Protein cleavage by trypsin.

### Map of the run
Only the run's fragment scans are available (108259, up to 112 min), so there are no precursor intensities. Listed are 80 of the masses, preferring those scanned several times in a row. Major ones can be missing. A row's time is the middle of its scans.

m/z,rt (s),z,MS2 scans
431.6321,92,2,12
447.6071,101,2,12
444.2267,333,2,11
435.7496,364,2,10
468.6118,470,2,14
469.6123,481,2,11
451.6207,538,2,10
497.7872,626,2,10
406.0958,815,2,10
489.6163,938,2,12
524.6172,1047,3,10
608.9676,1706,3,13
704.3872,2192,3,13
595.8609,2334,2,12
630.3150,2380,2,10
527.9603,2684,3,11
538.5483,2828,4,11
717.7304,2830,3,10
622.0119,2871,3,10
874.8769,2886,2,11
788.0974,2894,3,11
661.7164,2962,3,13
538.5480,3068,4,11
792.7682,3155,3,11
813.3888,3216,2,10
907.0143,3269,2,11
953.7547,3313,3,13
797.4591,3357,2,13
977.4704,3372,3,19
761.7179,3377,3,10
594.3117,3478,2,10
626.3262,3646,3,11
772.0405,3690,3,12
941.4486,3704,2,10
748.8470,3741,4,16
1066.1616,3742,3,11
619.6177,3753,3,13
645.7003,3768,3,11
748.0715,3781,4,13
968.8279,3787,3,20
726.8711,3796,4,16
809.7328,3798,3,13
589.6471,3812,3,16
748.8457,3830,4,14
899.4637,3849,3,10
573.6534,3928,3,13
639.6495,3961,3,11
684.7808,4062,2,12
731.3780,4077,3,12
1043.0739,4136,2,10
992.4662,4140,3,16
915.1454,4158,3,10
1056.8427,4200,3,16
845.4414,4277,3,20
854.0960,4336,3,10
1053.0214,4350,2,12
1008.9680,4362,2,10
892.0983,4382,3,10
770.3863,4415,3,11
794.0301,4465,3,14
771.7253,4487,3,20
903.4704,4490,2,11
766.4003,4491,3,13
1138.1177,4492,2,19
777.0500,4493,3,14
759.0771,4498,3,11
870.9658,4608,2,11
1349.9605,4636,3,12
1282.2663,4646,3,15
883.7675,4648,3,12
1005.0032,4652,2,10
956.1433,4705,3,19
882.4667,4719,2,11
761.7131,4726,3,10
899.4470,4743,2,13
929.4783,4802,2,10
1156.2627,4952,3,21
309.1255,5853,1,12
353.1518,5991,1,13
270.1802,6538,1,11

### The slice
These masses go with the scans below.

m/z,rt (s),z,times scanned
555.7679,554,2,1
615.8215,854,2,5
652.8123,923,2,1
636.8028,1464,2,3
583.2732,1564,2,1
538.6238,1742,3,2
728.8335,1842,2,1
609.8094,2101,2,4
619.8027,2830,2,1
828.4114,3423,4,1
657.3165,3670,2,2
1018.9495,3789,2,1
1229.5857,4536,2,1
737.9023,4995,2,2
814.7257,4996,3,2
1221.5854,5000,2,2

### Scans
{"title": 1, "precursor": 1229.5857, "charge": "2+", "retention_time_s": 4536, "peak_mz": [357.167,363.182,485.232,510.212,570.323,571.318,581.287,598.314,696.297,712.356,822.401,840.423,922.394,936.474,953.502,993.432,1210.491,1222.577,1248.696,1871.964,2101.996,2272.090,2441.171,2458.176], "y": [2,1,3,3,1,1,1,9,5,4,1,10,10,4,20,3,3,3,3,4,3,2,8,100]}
Fragment annotation: y_3 = 363.182, y_5 = 696.297, y_7 = 922.394, y_8 = 993.432, y_10 = 1210.491, y_18 = 2101.996, y_20 = 2272.090, b_5 = 485.232, b_6 = 598.314, b_7 = 712.356, b_8 = 840.423, b_9 = 953.502, b_12 = 1248.696, b_6-NH3 = 581.287, b_8-H2O = 822.401, b_9-NH3 = 936.474, a_6 = 570.323, p = 2458.176
Potential peptides: {"DAGLQINQLPVVGC(+57.02)APEWM(+15.99)SEK": "confident, 99%"}

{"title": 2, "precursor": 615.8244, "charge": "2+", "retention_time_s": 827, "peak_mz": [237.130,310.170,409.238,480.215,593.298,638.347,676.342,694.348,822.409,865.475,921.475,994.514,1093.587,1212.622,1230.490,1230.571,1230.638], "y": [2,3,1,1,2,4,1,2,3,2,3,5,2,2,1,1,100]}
Fragment annotation: y_2 = 310.170, y_3 = 409.238, b_7 = 694.348, b_8 = 822.409, b_9 = 921.475, b_7-H2O = 676.342, p = 1230.638
Potential peptides: {"GVSVDVHQVYK": "likely, 70%", "another sequence or form": "unlikely, 30%"}

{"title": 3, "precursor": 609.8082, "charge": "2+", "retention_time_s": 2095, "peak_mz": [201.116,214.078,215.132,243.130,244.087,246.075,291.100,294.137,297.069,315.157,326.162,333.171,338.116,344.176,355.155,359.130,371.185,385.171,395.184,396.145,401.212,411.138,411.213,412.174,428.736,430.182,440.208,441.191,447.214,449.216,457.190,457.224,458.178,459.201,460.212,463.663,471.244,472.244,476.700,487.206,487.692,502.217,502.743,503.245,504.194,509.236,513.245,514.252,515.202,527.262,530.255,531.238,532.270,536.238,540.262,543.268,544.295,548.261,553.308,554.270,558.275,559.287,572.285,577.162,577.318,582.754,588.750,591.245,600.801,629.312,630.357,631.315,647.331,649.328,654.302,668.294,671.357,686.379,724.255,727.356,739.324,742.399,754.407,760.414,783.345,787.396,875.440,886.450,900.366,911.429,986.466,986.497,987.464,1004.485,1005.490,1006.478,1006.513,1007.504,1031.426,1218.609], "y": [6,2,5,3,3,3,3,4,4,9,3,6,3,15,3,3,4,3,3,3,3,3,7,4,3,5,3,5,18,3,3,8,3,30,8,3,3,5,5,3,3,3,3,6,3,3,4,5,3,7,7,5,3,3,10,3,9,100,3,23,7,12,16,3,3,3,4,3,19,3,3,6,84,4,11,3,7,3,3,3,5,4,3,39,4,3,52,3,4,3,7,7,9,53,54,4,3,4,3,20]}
Fragment annotation: y_3 = 333.171, y_4 = 447.214, y_5 = 548.261, y_6 = 647.331, y_7 = 760.414, y_8 = 875.440, y_9 = 1004.485, y_9^2 = 502.743, y_10^2 = 559.287, b_3 = 344.176, b_4 = 459.201, b_5 = 572.285, b_6 = 671.357, b_8 = 886.450, y_3-H2O = 315.157, y_4-NH3 = 430.182, y_5-H2O = 530.255, y_5-NH3 = 531.238, y_6-H2O = 629.312, y_7-H2O = 742.399, y_9-H2O = 986.466, y_9-NH3 = 987.464, b_3-H2O = 326.162, b_4-H2O = 441.191, b_5-H2O = 554.270, b_7-H2O = 754.407, a_5 = 544.295, p-H2O^2 = 600.801, p = 1218.609, internal-LE = 243.130, internal-EDLV = 457.224, internal-LEDL = 471.244, y_9 M+1 = 1005.490
Potential peptides: {"TLEDLVTNEGK": "confident, 99%"}

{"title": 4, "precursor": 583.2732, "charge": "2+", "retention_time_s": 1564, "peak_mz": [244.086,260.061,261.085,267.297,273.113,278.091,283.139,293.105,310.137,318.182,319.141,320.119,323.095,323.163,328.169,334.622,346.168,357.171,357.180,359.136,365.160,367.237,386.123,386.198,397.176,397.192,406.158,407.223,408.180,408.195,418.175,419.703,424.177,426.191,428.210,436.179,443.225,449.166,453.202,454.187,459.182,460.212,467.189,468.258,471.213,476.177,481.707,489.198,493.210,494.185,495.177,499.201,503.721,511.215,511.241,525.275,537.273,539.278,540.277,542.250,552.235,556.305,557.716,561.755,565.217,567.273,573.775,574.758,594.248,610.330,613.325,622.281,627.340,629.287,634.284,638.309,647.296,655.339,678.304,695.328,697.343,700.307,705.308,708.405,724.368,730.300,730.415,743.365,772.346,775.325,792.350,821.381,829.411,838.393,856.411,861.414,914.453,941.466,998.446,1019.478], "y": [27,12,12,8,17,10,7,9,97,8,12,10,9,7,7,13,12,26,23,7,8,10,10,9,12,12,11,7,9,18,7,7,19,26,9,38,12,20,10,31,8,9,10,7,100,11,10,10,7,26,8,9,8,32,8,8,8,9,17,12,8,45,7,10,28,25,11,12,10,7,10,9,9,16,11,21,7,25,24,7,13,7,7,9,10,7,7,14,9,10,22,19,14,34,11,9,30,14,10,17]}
Fragment annotation: y_2 = 310.137, y_3 = 424.177, y_4 = 511.215, y_6 = 695.328, b_3 = 357.180, b_4 = 471.213, b_6 = 655.339, b_8 = 856.411, b_9 = 1019.478, y_4-H2O = 493.210, y_4-NH3 = 494.185, y_5-NH3 = 565.217, y_6-NH3 = 678.304, y_7-NH3 = 792.350, b_4-H2O = 453.202, b_4-NH3 = 454.187, b_5-NH3 = 567.273, b_6-NH3 = 638.309, b_7-H2O = 724.368, b_8-H2O = 838.393, a_4 = 443.225, a_6 = 627.340, p-NH3^2 = 574.758, internal-ENIA = 428.210, internal-ASNY = 436.179
Potential peptides: {"LNENIASNYQ": "confident, 99%"}

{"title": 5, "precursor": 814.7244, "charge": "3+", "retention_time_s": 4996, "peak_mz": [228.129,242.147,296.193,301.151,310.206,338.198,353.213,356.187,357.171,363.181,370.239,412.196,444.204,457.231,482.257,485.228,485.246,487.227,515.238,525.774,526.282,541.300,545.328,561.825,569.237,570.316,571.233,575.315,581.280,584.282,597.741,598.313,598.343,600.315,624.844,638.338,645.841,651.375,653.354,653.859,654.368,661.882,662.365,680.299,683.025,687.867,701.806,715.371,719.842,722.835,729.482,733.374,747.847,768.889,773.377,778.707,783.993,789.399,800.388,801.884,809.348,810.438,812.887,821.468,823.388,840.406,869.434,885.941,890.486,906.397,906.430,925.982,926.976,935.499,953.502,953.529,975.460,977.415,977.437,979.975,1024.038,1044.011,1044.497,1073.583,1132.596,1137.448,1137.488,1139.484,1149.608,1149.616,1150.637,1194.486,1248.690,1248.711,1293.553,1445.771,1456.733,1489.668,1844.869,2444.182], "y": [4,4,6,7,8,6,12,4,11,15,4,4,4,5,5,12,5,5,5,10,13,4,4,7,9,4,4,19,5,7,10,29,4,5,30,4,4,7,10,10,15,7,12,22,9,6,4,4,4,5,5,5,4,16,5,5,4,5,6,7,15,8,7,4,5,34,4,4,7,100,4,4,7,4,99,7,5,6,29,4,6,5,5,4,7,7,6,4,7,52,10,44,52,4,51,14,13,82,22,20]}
Against scan 1, this peptide measures about 16.01 Da lighter. Shared peaks include scan 1's b_5, b_6, b_8, b_9, b_12 and y_3. Moved by the same mass: that scan's y_5 to 680.299, y_7 to 906.397, y_8 to 977.437, y_10 to 1194.486.
Fragment annotation: y_3 = 363.181, y_5 = 680.299, y_6 = 809.348, y_7 = 906.397, y_8 = 977.437, y_9 = 1137.488, y_9^2 = 569.237, y_10 = 1194.486, y_10^2 = 597.741, y_11 = 1293.553, y_13 = 1489.668, y_14^2 = 801.884, y_16 = 1844.869, b_4 = 357.171, b_5 = 485.228, b_6 = 598.313, b_8 = 840.406, b_9 = 953.502, b_11 = 1149.616, b_12 = 1248.690, b_6-NH3 = 581.280, b_8-NH3 = 823.388, b_9-H2O = 935.499, b_11-NH3 = 1132.596, internal-LQ = 242.147, internal-PVV = 296.193, internal-PVVGC(+57.02)A = 584.282
Potential peptides: {"DAGLQINQLPVVGC(+57.02)APEWMSEK": "confident, 99%"}

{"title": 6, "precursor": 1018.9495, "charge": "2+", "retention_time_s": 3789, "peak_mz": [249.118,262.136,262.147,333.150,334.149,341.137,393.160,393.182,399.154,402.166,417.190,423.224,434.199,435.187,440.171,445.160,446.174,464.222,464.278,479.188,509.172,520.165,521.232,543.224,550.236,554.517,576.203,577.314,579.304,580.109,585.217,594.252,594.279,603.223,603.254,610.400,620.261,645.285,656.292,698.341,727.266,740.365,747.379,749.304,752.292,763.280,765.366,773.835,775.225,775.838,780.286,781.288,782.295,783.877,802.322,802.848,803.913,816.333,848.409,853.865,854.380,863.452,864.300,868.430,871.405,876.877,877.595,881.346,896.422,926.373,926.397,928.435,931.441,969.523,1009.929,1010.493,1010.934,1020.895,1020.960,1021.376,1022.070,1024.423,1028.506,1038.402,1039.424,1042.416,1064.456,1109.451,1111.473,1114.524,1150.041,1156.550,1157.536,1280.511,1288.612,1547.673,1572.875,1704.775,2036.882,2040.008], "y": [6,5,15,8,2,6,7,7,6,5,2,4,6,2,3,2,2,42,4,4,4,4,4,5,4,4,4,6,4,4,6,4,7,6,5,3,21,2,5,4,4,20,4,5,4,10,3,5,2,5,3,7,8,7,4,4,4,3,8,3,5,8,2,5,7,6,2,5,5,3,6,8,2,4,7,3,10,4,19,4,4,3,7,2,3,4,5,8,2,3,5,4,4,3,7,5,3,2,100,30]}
Fragment annotation: y_2 = 262.147, y_3 = 393.182, y_4 = 464.222, y_5 = 577.314, y_6 = 740.365, y_7 = 871.405, y_8 = 928.435, y_10 = 1156.550, y_13^2 = 773.835, y_16^2 = 926.397, b_3 = 333.150, b_4 = 434.199, b_6 = 620.261, b_7 = 780.286, b_8 = 881.346, b_10 = 1109.451, y_7-NH3 = 854.380, y_9-NH3 = 1010.493, b_6-NH3 = 603.223, b_7-NH3 = 763.280, b_8-NH3 = 864.300, b_12-NH3 = 1280.511, a_7 = 752.292, p-H2O^2 = 1009.929, internal-EC(+57.02)TE = 520.165
Potential peptides: {"ANFTGEC(+57.02)TEVGMYLAMSR": "confident, 99%"}

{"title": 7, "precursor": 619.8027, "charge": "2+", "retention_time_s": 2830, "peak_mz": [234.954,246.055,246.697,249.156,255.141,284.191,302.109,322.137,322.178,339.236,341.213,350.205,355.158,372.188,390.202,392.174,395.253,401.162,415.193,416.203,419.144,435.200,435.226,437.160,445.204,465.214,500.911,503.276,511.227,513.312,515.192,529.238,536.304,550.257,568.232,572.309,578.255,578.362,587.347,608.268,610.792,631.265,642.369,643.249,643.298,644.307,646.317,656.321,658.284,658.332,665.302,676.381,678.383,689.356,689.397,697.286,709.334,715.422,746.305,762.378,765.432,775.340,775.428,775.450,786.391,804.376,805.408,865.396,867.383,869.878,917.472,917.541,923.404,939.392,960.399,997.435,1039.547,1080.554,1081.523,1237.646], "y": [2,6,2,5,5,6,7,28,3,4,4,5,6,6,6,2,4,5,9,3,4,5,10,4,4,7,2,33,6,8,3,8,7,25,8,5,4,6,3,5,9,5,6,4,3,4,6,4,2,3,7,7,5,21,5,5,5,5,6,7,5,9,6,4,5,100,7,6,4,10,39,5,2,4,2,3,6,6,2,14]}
Fragment annotation: y_3 = 390.202, y_4 = 503.276, y_5 = 689.356, y_6 = 804.376, y_7 = 917.472, y_8 = 1080.554, b_3 = 322.137, b_4 = 435.226, b_5 = 550.257, y_3-H2O = 372.188, y_6-H2O = 786.391, p-H2O^2 = 610.792, internal-DWIN = 529.238
Potential peptides: {"SAYIDWINEK": "confident, 99%"}

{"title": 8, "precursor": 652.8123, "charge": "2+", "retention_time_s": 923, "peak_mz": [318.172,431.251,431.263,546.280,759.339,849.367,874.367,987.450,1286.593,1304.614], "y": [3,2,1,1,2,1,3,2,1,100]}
Fragment annotation: y_4 = 318.172, y_5 = 431.263, y_6 = 546.280, y_9 = 849.367, b_7 = 759.339, b_8 = 874.367, b_9 = 987.450, p = 1304.614
Potential peptides: {"GRIEGMDDIGGGK": "possible, 45%", "GRIEGMDDLGGGK": "possible, 45%"}
I/L variants: identical fragment masses.

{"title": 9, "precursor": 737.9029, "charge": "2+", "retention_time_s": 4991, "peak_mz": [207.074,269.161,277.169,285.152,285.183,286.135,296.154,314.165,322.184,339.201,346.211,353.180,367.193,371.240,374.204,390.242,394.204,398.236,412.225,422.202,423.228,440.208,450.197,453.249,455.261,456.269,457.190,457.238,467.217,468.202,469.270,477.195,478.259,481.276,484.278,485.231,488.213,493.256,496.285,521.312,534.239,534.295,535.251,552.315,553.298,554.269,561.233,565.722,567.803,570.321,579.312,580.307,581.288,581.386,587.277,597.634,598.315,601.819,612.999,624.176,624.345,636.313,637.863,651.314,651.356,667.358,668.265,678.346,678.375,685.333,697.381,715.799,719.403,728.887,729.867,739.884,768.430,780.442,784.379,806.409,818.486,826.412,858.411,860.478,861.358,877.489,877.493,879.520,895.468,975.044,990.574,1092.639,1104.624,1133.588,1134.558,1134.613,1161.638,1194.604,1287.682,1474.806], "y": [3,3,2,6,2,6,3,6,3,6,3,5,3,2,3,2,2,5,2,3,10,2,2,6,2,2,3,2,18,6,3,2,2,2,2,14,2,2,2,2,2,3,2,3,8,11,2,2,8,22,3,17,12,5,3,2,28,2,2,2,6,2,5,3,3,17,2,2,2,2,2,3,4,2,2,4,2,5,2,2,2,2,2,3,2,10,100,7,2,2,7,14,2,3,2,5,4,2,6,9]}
Fragment annotation: y_2 = 322.184, y_3 = 423.228, y_4 = 554.269, y_5 = 667.358, y_6 = 780.442, y_7 = 877.493, y_8 = 990.574, y_9 = 1104.624, y_10 = 1161.638, y_11^2 = 637.863, b_3 = 314.165, b_5 = 485.231, b_6 = 598.315, y_7-NH3 = 860.478, b_3-H2O = 296.154, b_4-H2O = 353.180, b_5-H2O = 467.217, b_5-NH3 = 468.202, b_6-H2O = 580.307, b_6-NH3 = 581.288, b_7-NH3 = 678.346, a_5 = 457.238, a_6 = 570.321, p-H2O^2 = 728.887, p = 1474.806, internal-LGN = 285.152, internal-LGNI = 398.236
Potential peptides: {"EALGNIPLLMTFR": "confident, 99%"}

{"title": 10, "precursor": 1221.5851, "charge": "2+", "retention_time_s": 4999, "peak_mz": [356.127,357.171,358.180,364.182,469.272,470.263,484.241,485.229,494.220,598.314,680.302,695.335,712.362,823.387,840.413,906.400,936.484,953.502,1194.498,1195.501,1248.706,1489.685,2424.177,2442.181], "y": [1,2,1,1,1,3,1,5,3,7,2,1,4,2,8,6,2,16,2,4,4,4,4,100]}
The same neutral mass as scan 5, at another charge and at about the same time. Recurring here: scan 5's b_6, b_8, b_9, b_12, y_5, y_7, y_10 and y_13.
Fragment annotation: y_4 = 494.220, y_5 = 680.302, y_7 = 906.400, y_10 = 1194.498, y_13 = 1489.685, b_4 = 357.171, b_5 = 485.229, b_6 = 598.314, b_7 = 712.362, b_8 = 840.413, b_9 = 953.502, b_12 = 1248.706, b_7-NH3 = 695.335, b_8-NH3 = 823.387, b_9-NH3 = 936.484, internal-LQIN = 469.272
Potential peptides: {"DAGLQINQLPVVGC(+57.02)APEWMSEK": "probable, 90%"}

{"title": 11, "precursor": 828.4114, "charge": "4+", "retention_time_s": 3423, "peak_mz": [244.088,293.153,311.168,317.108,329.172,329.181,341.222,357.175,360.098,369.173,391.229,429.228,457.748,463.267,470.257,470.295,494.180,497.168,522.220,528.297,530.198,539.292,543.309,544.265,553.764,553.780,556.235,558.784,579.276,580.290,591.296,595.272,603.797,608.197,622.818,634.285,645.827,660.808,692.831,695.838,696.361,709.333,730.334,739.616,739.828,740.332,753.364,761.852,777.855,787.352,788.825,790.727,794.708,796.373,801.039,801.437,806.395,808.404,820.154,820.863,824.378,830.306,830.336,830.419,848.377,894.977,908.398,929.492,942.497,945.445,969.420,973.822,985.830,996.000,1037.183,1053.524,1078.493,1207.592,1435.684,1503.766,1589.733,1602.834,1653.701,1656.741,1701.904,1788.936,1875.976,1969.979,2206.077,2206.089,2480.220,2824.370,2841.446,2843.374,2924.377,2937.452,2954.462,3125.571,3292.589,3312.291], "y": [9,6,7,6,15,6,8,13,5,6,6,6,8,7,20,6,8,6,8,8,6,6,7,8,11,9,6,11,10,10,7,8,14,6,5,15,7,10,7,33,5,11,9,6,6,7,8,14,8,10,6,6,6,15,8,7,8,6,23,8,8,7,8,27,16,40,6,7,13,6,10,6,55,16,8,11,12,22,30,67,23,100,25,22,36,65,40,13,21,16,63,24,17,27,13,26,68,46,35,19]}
Fragment annotation: y_5 = 579.276, y_8 = 848.377, y_13^2 = 695.838, y_14 = 1503.766, y_15 = 1602.834, y_16 = 1701.904, y_17 = 1788.936, y_17^2 = 894.977, y_18 = 1875.976, y_19^2 = 996.000, y_21 = 2206.089, y_27 = 2954.462, b_3 = 244.088, b_4 = 357.175, b_5 = 470.257, b_9 = 942.497, b_11^2 = 603.797, b_13 = 1435.684, b_14^2 = 761.852, y_3-H2O = 329.181, y_18-H2O^2 = 929.492, y_23-H2O = 2480.220, y_26-NH3 = 2824.370, y_27-NH3 = 2937.452, b_10-H2O^2 = 544.265, b_13-H2O^2 = 709.333, b_15-H2O^2 = 796.373, internal-NDS = 317.108
Potential peptides: {"ADGIITKNEYTNDSSVVLTDVVKPGDTMEAK": "confident, 99%"}

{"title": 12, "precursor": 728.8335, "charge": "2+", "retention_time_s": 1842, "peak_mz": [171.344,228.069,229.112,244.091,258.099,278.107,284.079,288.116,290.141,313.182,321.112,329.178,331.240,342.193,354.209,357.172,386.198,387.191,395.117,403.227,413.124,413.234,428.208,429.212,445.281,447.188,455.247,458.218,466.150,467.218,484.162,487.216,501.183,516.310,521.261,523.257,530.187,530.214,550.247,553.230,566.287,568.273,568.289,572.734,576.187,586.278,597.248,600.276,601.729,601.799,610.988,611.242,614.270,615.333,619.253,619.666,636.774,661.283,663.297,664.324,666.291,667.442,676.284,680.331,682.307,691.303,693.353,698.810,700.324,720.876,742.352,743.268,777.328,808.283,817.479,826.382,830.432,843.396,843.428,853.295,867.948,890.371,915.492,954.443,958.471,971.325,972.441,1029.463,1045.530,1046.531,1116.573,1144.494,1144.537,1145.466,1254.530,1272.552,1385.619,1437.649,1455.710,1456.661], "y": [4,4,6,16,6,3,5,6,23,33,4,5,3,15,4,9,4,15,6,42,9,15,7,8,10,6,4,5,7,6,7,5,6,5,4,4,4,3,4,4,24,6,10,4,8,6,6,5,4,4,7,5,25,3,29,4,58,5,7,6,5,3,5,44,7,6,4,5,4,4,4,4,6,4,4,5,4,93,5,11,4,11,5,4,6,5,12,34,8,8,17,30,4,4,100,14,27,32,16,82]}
Fragment annotation: y_2 = 290.141, y_3 = 403.227, y_4 = 566.287, y_5 = 680.331, y_6 = 843.396, y_7 = 972.441, y_8 = 1029.463, y_9 = 1144.494, y_9^2 = 572.734, y_10 = 1272.552, y_10^2 = 636.774, y_11 = 1385.619, b_3 = 313.182, b_4 = 428.208, b_6 = 614.270, b_7 = 777.328, y_3-NH3 = 386.198, y_5-NH3 = 663.297, y_6-NH3 = 826.382, y_7-H2O = 954.443, y_10-H2O = 1254.530, b_5-H2O = 467.218, b_6-NH3 = 597.248, a_6 = 586.278, p = 1456.661, internal-QD = 244.091, internal-LQD = 357.172
Potential peptides: {"ALQDGEYNYIDR": "confident, 99%"}

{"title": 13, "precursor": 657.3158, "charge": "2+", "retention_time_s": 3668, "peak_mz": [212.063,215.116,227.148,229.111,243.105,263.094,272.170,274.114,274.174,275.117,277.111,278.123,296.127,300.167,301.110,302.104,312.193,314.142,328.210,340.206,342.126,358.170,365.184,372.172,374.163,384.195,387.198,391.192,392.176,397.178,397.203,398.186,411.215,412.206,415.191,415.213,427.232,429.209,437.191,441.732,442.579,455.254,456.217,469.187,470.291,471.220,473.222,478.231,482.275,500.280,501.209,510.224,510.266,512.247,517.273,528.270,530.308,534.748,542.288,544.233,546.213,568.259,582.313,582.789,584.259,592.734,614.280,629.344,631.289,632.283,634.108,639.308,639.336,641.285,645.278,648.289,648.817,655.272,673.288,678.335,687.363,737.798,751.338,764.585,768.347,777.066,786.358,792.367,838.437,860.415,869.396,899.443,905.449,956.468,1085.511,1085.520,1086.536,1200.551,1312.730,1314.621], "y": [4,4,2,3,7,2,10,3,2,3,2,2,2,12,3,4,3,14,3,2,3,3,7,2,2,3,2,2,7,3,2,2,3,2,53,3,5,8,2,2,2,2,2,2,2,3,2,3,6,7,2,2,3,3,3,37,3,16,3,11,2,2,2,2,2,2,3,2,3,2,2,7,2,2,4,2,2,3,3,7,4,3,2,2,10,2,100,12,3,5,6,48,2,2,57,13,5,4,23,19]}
Fragment annotation: y_2 = 243.105, y_3 = 314.142, y_4 = 427.232, y_5 = 528.270, y_8 = 899.443, y_9 = 1085.520, y_10 = 1200.551, b_2 = 229.111, b_3 = 415.191, b_6 = 786.358, y_3-H2O = 296.127, b_3-H2O = 397.178, b_4-H2O = 510.266, b_5-H2O = 639.308, b_6-H2O = 768.347, b_7-H2O = 869.396, a_3 = 387.198, p-NH3^2 = 648.817, internal-WI-CO = 272.170, internal-WI = 300.167, internal-IEE = 372.172, internal-ETIA = 415.213, internal-WIE = 429.209, internal-IEET = 473.222, internal-DWIE = 544.233
Potential peptides: {"IDWIEETIASH": "confident, 99%"}

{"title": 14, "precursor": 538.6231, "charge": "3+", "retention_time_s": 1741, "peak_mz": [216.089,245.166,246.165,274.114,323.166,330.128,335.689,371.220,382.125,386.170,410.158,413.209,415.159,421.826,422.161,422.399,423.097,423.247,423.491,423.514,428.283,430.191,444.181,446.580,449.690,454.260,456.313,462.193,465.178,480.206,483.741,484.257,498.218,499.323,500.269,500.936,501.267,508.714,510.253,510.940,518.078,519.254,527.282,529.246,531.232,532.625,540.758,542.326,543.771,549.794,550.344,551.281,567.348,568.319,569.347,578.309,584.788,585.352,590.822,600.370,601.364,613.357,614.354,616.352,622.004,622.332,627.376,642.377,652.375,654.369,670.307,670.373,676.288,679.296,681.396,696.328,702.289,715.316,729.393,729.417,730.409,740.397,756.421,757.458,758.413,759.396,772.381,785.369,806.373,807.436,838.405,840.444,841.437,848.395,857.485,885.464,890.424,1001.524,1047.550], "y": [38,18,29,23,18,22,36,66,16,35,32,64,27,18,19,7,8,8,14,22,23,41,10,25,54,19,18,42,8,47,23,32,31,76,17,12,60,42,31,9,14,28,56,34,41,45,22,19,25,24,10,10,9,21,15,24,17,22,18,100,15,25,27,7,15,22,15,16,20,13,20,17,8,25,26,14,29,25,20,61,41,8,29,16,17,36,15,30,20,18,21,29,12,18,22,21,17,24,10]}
Fragment annotation: y_4 = 428.283, y_5 = 499.323, y_6 = 600.370, y_7 = 729.417, y_8 = 857.485, y_10 = 1001.524, y_10^2 = 501.267, y_12^2 = 622.332, b_4 = 500.269, b_5 = 613.357, b_6 = 670.373, b_6^2 = 335.689, b_8 = 885.464, y_8-NH3 = 840.444, b_6-H2O = 652.375, b_7-NH3 = 740.397, b_11-H2O^2 = 584.788, a_6 = 642.377, p-H2O^3 = 532.625, p^2 = 807.436, internal-QETA = 430.191
Potential peptides: {"KLEELGSQETAALPK": "confident, 99%"}

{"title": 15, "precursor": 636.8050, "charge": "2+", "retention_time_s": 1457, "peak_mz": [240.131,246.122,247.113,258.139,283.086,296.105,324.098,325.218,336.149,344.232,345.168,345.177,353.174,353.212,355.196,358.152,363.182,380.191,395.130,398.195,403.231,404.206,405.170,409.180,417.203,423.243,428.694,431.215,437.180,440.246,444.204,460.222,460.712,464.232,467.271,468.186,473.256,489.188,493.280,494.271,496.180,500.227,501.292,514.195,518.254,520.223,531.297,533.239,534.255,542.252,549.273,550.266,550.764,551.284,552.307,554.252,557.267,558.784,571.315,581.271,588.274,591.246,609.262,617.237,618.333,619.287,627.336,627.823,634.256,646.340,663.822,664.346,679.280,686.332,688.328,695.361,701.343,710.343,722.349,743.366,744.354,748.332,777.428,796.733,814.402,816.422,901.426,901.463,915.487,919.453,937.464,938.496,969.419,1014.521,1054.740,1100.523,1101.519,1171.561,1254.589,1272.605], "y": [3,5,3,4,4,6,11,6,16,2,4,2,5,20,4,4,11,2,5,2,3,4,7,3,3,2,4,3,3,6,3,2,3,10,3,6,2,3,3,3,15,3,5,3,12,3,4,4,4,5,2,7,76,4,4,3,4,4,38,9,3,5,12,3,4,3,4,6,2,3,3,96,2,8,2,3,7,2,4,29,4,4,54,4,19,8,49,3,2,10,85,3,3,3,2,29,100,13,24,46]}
Fragment annotation: y_3 = 363.182, y_4 = 464.232, y_6 = 664.346, y_7 = 777.428, y_8 = 937.464, y_9 = 1100.523, y_9^2 = 550.764, y_10 = 1171.561, b_3 = 336.149, b_4 = 496.180, b_5 = 609.262, b_6 = 722.349, y_2-H2O = 258.139, y_3-H2O = 345.177, y_6-H2O = 646.340, y_8-H2O = 919.453, y_8-H2O^2 = 460.222, y_9-NH3^2 = 542.252, b_5-H2O = 591.246, a_4 = 468.186, a_5 = 581.271, p = 1272.605, internal-YC(+57.02)I = 437.180, internal-YC(+57.02)II = 550.266
Potential peptides: {"TAYC(+57.02)IISTSEK": "confident, 99%"}

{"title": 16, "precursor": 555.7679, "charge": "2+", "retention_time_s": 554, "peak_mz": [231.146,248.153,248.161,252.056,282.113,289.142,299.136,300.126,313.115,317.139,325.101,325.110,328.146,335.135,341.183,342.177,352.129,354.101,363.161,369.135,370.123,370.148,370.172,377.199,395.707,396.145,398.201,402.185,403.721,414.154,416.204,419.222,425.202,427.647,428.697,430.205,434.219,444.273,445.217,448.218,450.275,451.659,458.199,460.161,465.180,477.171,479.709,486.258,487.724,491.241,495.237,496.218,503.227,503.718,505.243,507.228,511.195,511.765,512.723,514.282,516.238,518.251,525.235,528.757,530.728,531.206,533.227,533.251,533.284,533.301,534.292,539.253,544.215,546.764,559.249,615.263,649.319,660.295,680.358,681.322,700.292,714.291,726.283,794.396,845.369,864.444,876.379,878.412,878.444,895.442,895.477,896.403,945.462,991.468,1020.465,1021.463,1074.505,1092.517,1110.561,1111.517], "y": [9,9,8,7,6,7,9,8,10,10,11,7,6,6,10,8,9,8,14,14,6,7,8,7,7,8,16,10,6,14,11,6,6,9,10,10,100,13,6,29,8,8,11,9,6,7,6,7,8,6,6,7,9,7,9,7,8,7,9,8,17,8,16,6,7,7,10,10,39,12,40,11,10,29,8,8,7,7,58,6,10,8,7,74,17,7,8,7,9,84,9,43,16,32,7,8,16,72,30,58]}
Fragment annotation: y_2 = 248.161, y_3 = 377.199, y_4 = 434.219, y_5 = 533.301, y_6 = 680.358, y_7 = 794.396, y_8 = 895.442, y_8^2 = 448.218, y_9^2 = 505.243, b_3 = 317.139, y_4-H2O = 416.204, y_8-NH3 = 878.412, y_9-H2O = 991.468, b_3-H2O = 299.136, b_4-NH3 = 414.154, b_6-NH3 = 660.295, b_8-H2O = 845.369, a_3 = 289.142, p-H2O^2 = 546.764, internal-TNF = 363.161
Potential peptides: {"TNTNFVGETK": "confident, 99%"}

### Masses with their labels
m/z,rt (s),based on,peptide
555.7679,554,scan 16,TNTNFVGETK
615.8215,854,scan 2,GVSVDVHQVYK (uncertain)
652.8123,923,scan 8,GRIEGMDDIGGGK (I or L uncertain)
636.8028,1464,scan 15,TAYC(+57.02)IISTSEK
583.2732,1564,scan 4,LNENIASNYQ
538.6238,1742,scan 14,KLEELGSQETAALPK
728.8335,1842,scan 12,ALQDGEYNYIDR
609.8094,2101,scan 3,TLEDLVTNEGK
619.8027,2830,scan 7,SAYIDWINEK
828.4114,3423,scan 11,ADGIITKNEYTNDSSVVLTDVVKPGDTMEAK
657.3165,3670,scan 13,IDWIEETIASH
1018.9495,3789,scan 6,ANFTGEC(+57.02)TEVGMYLAMSR
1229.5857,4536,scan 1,DAGLQINQLPVVGC(+57.02)APEWM(+15.99)SEK
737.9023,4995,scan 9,EALGNIPLLMTFR
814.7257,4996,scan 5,DAGLQINQLPVVGC(+57.02)APEWMSEK
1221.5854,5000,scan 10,DAGLQINQLPVVGC(+57.02)APEWMSEK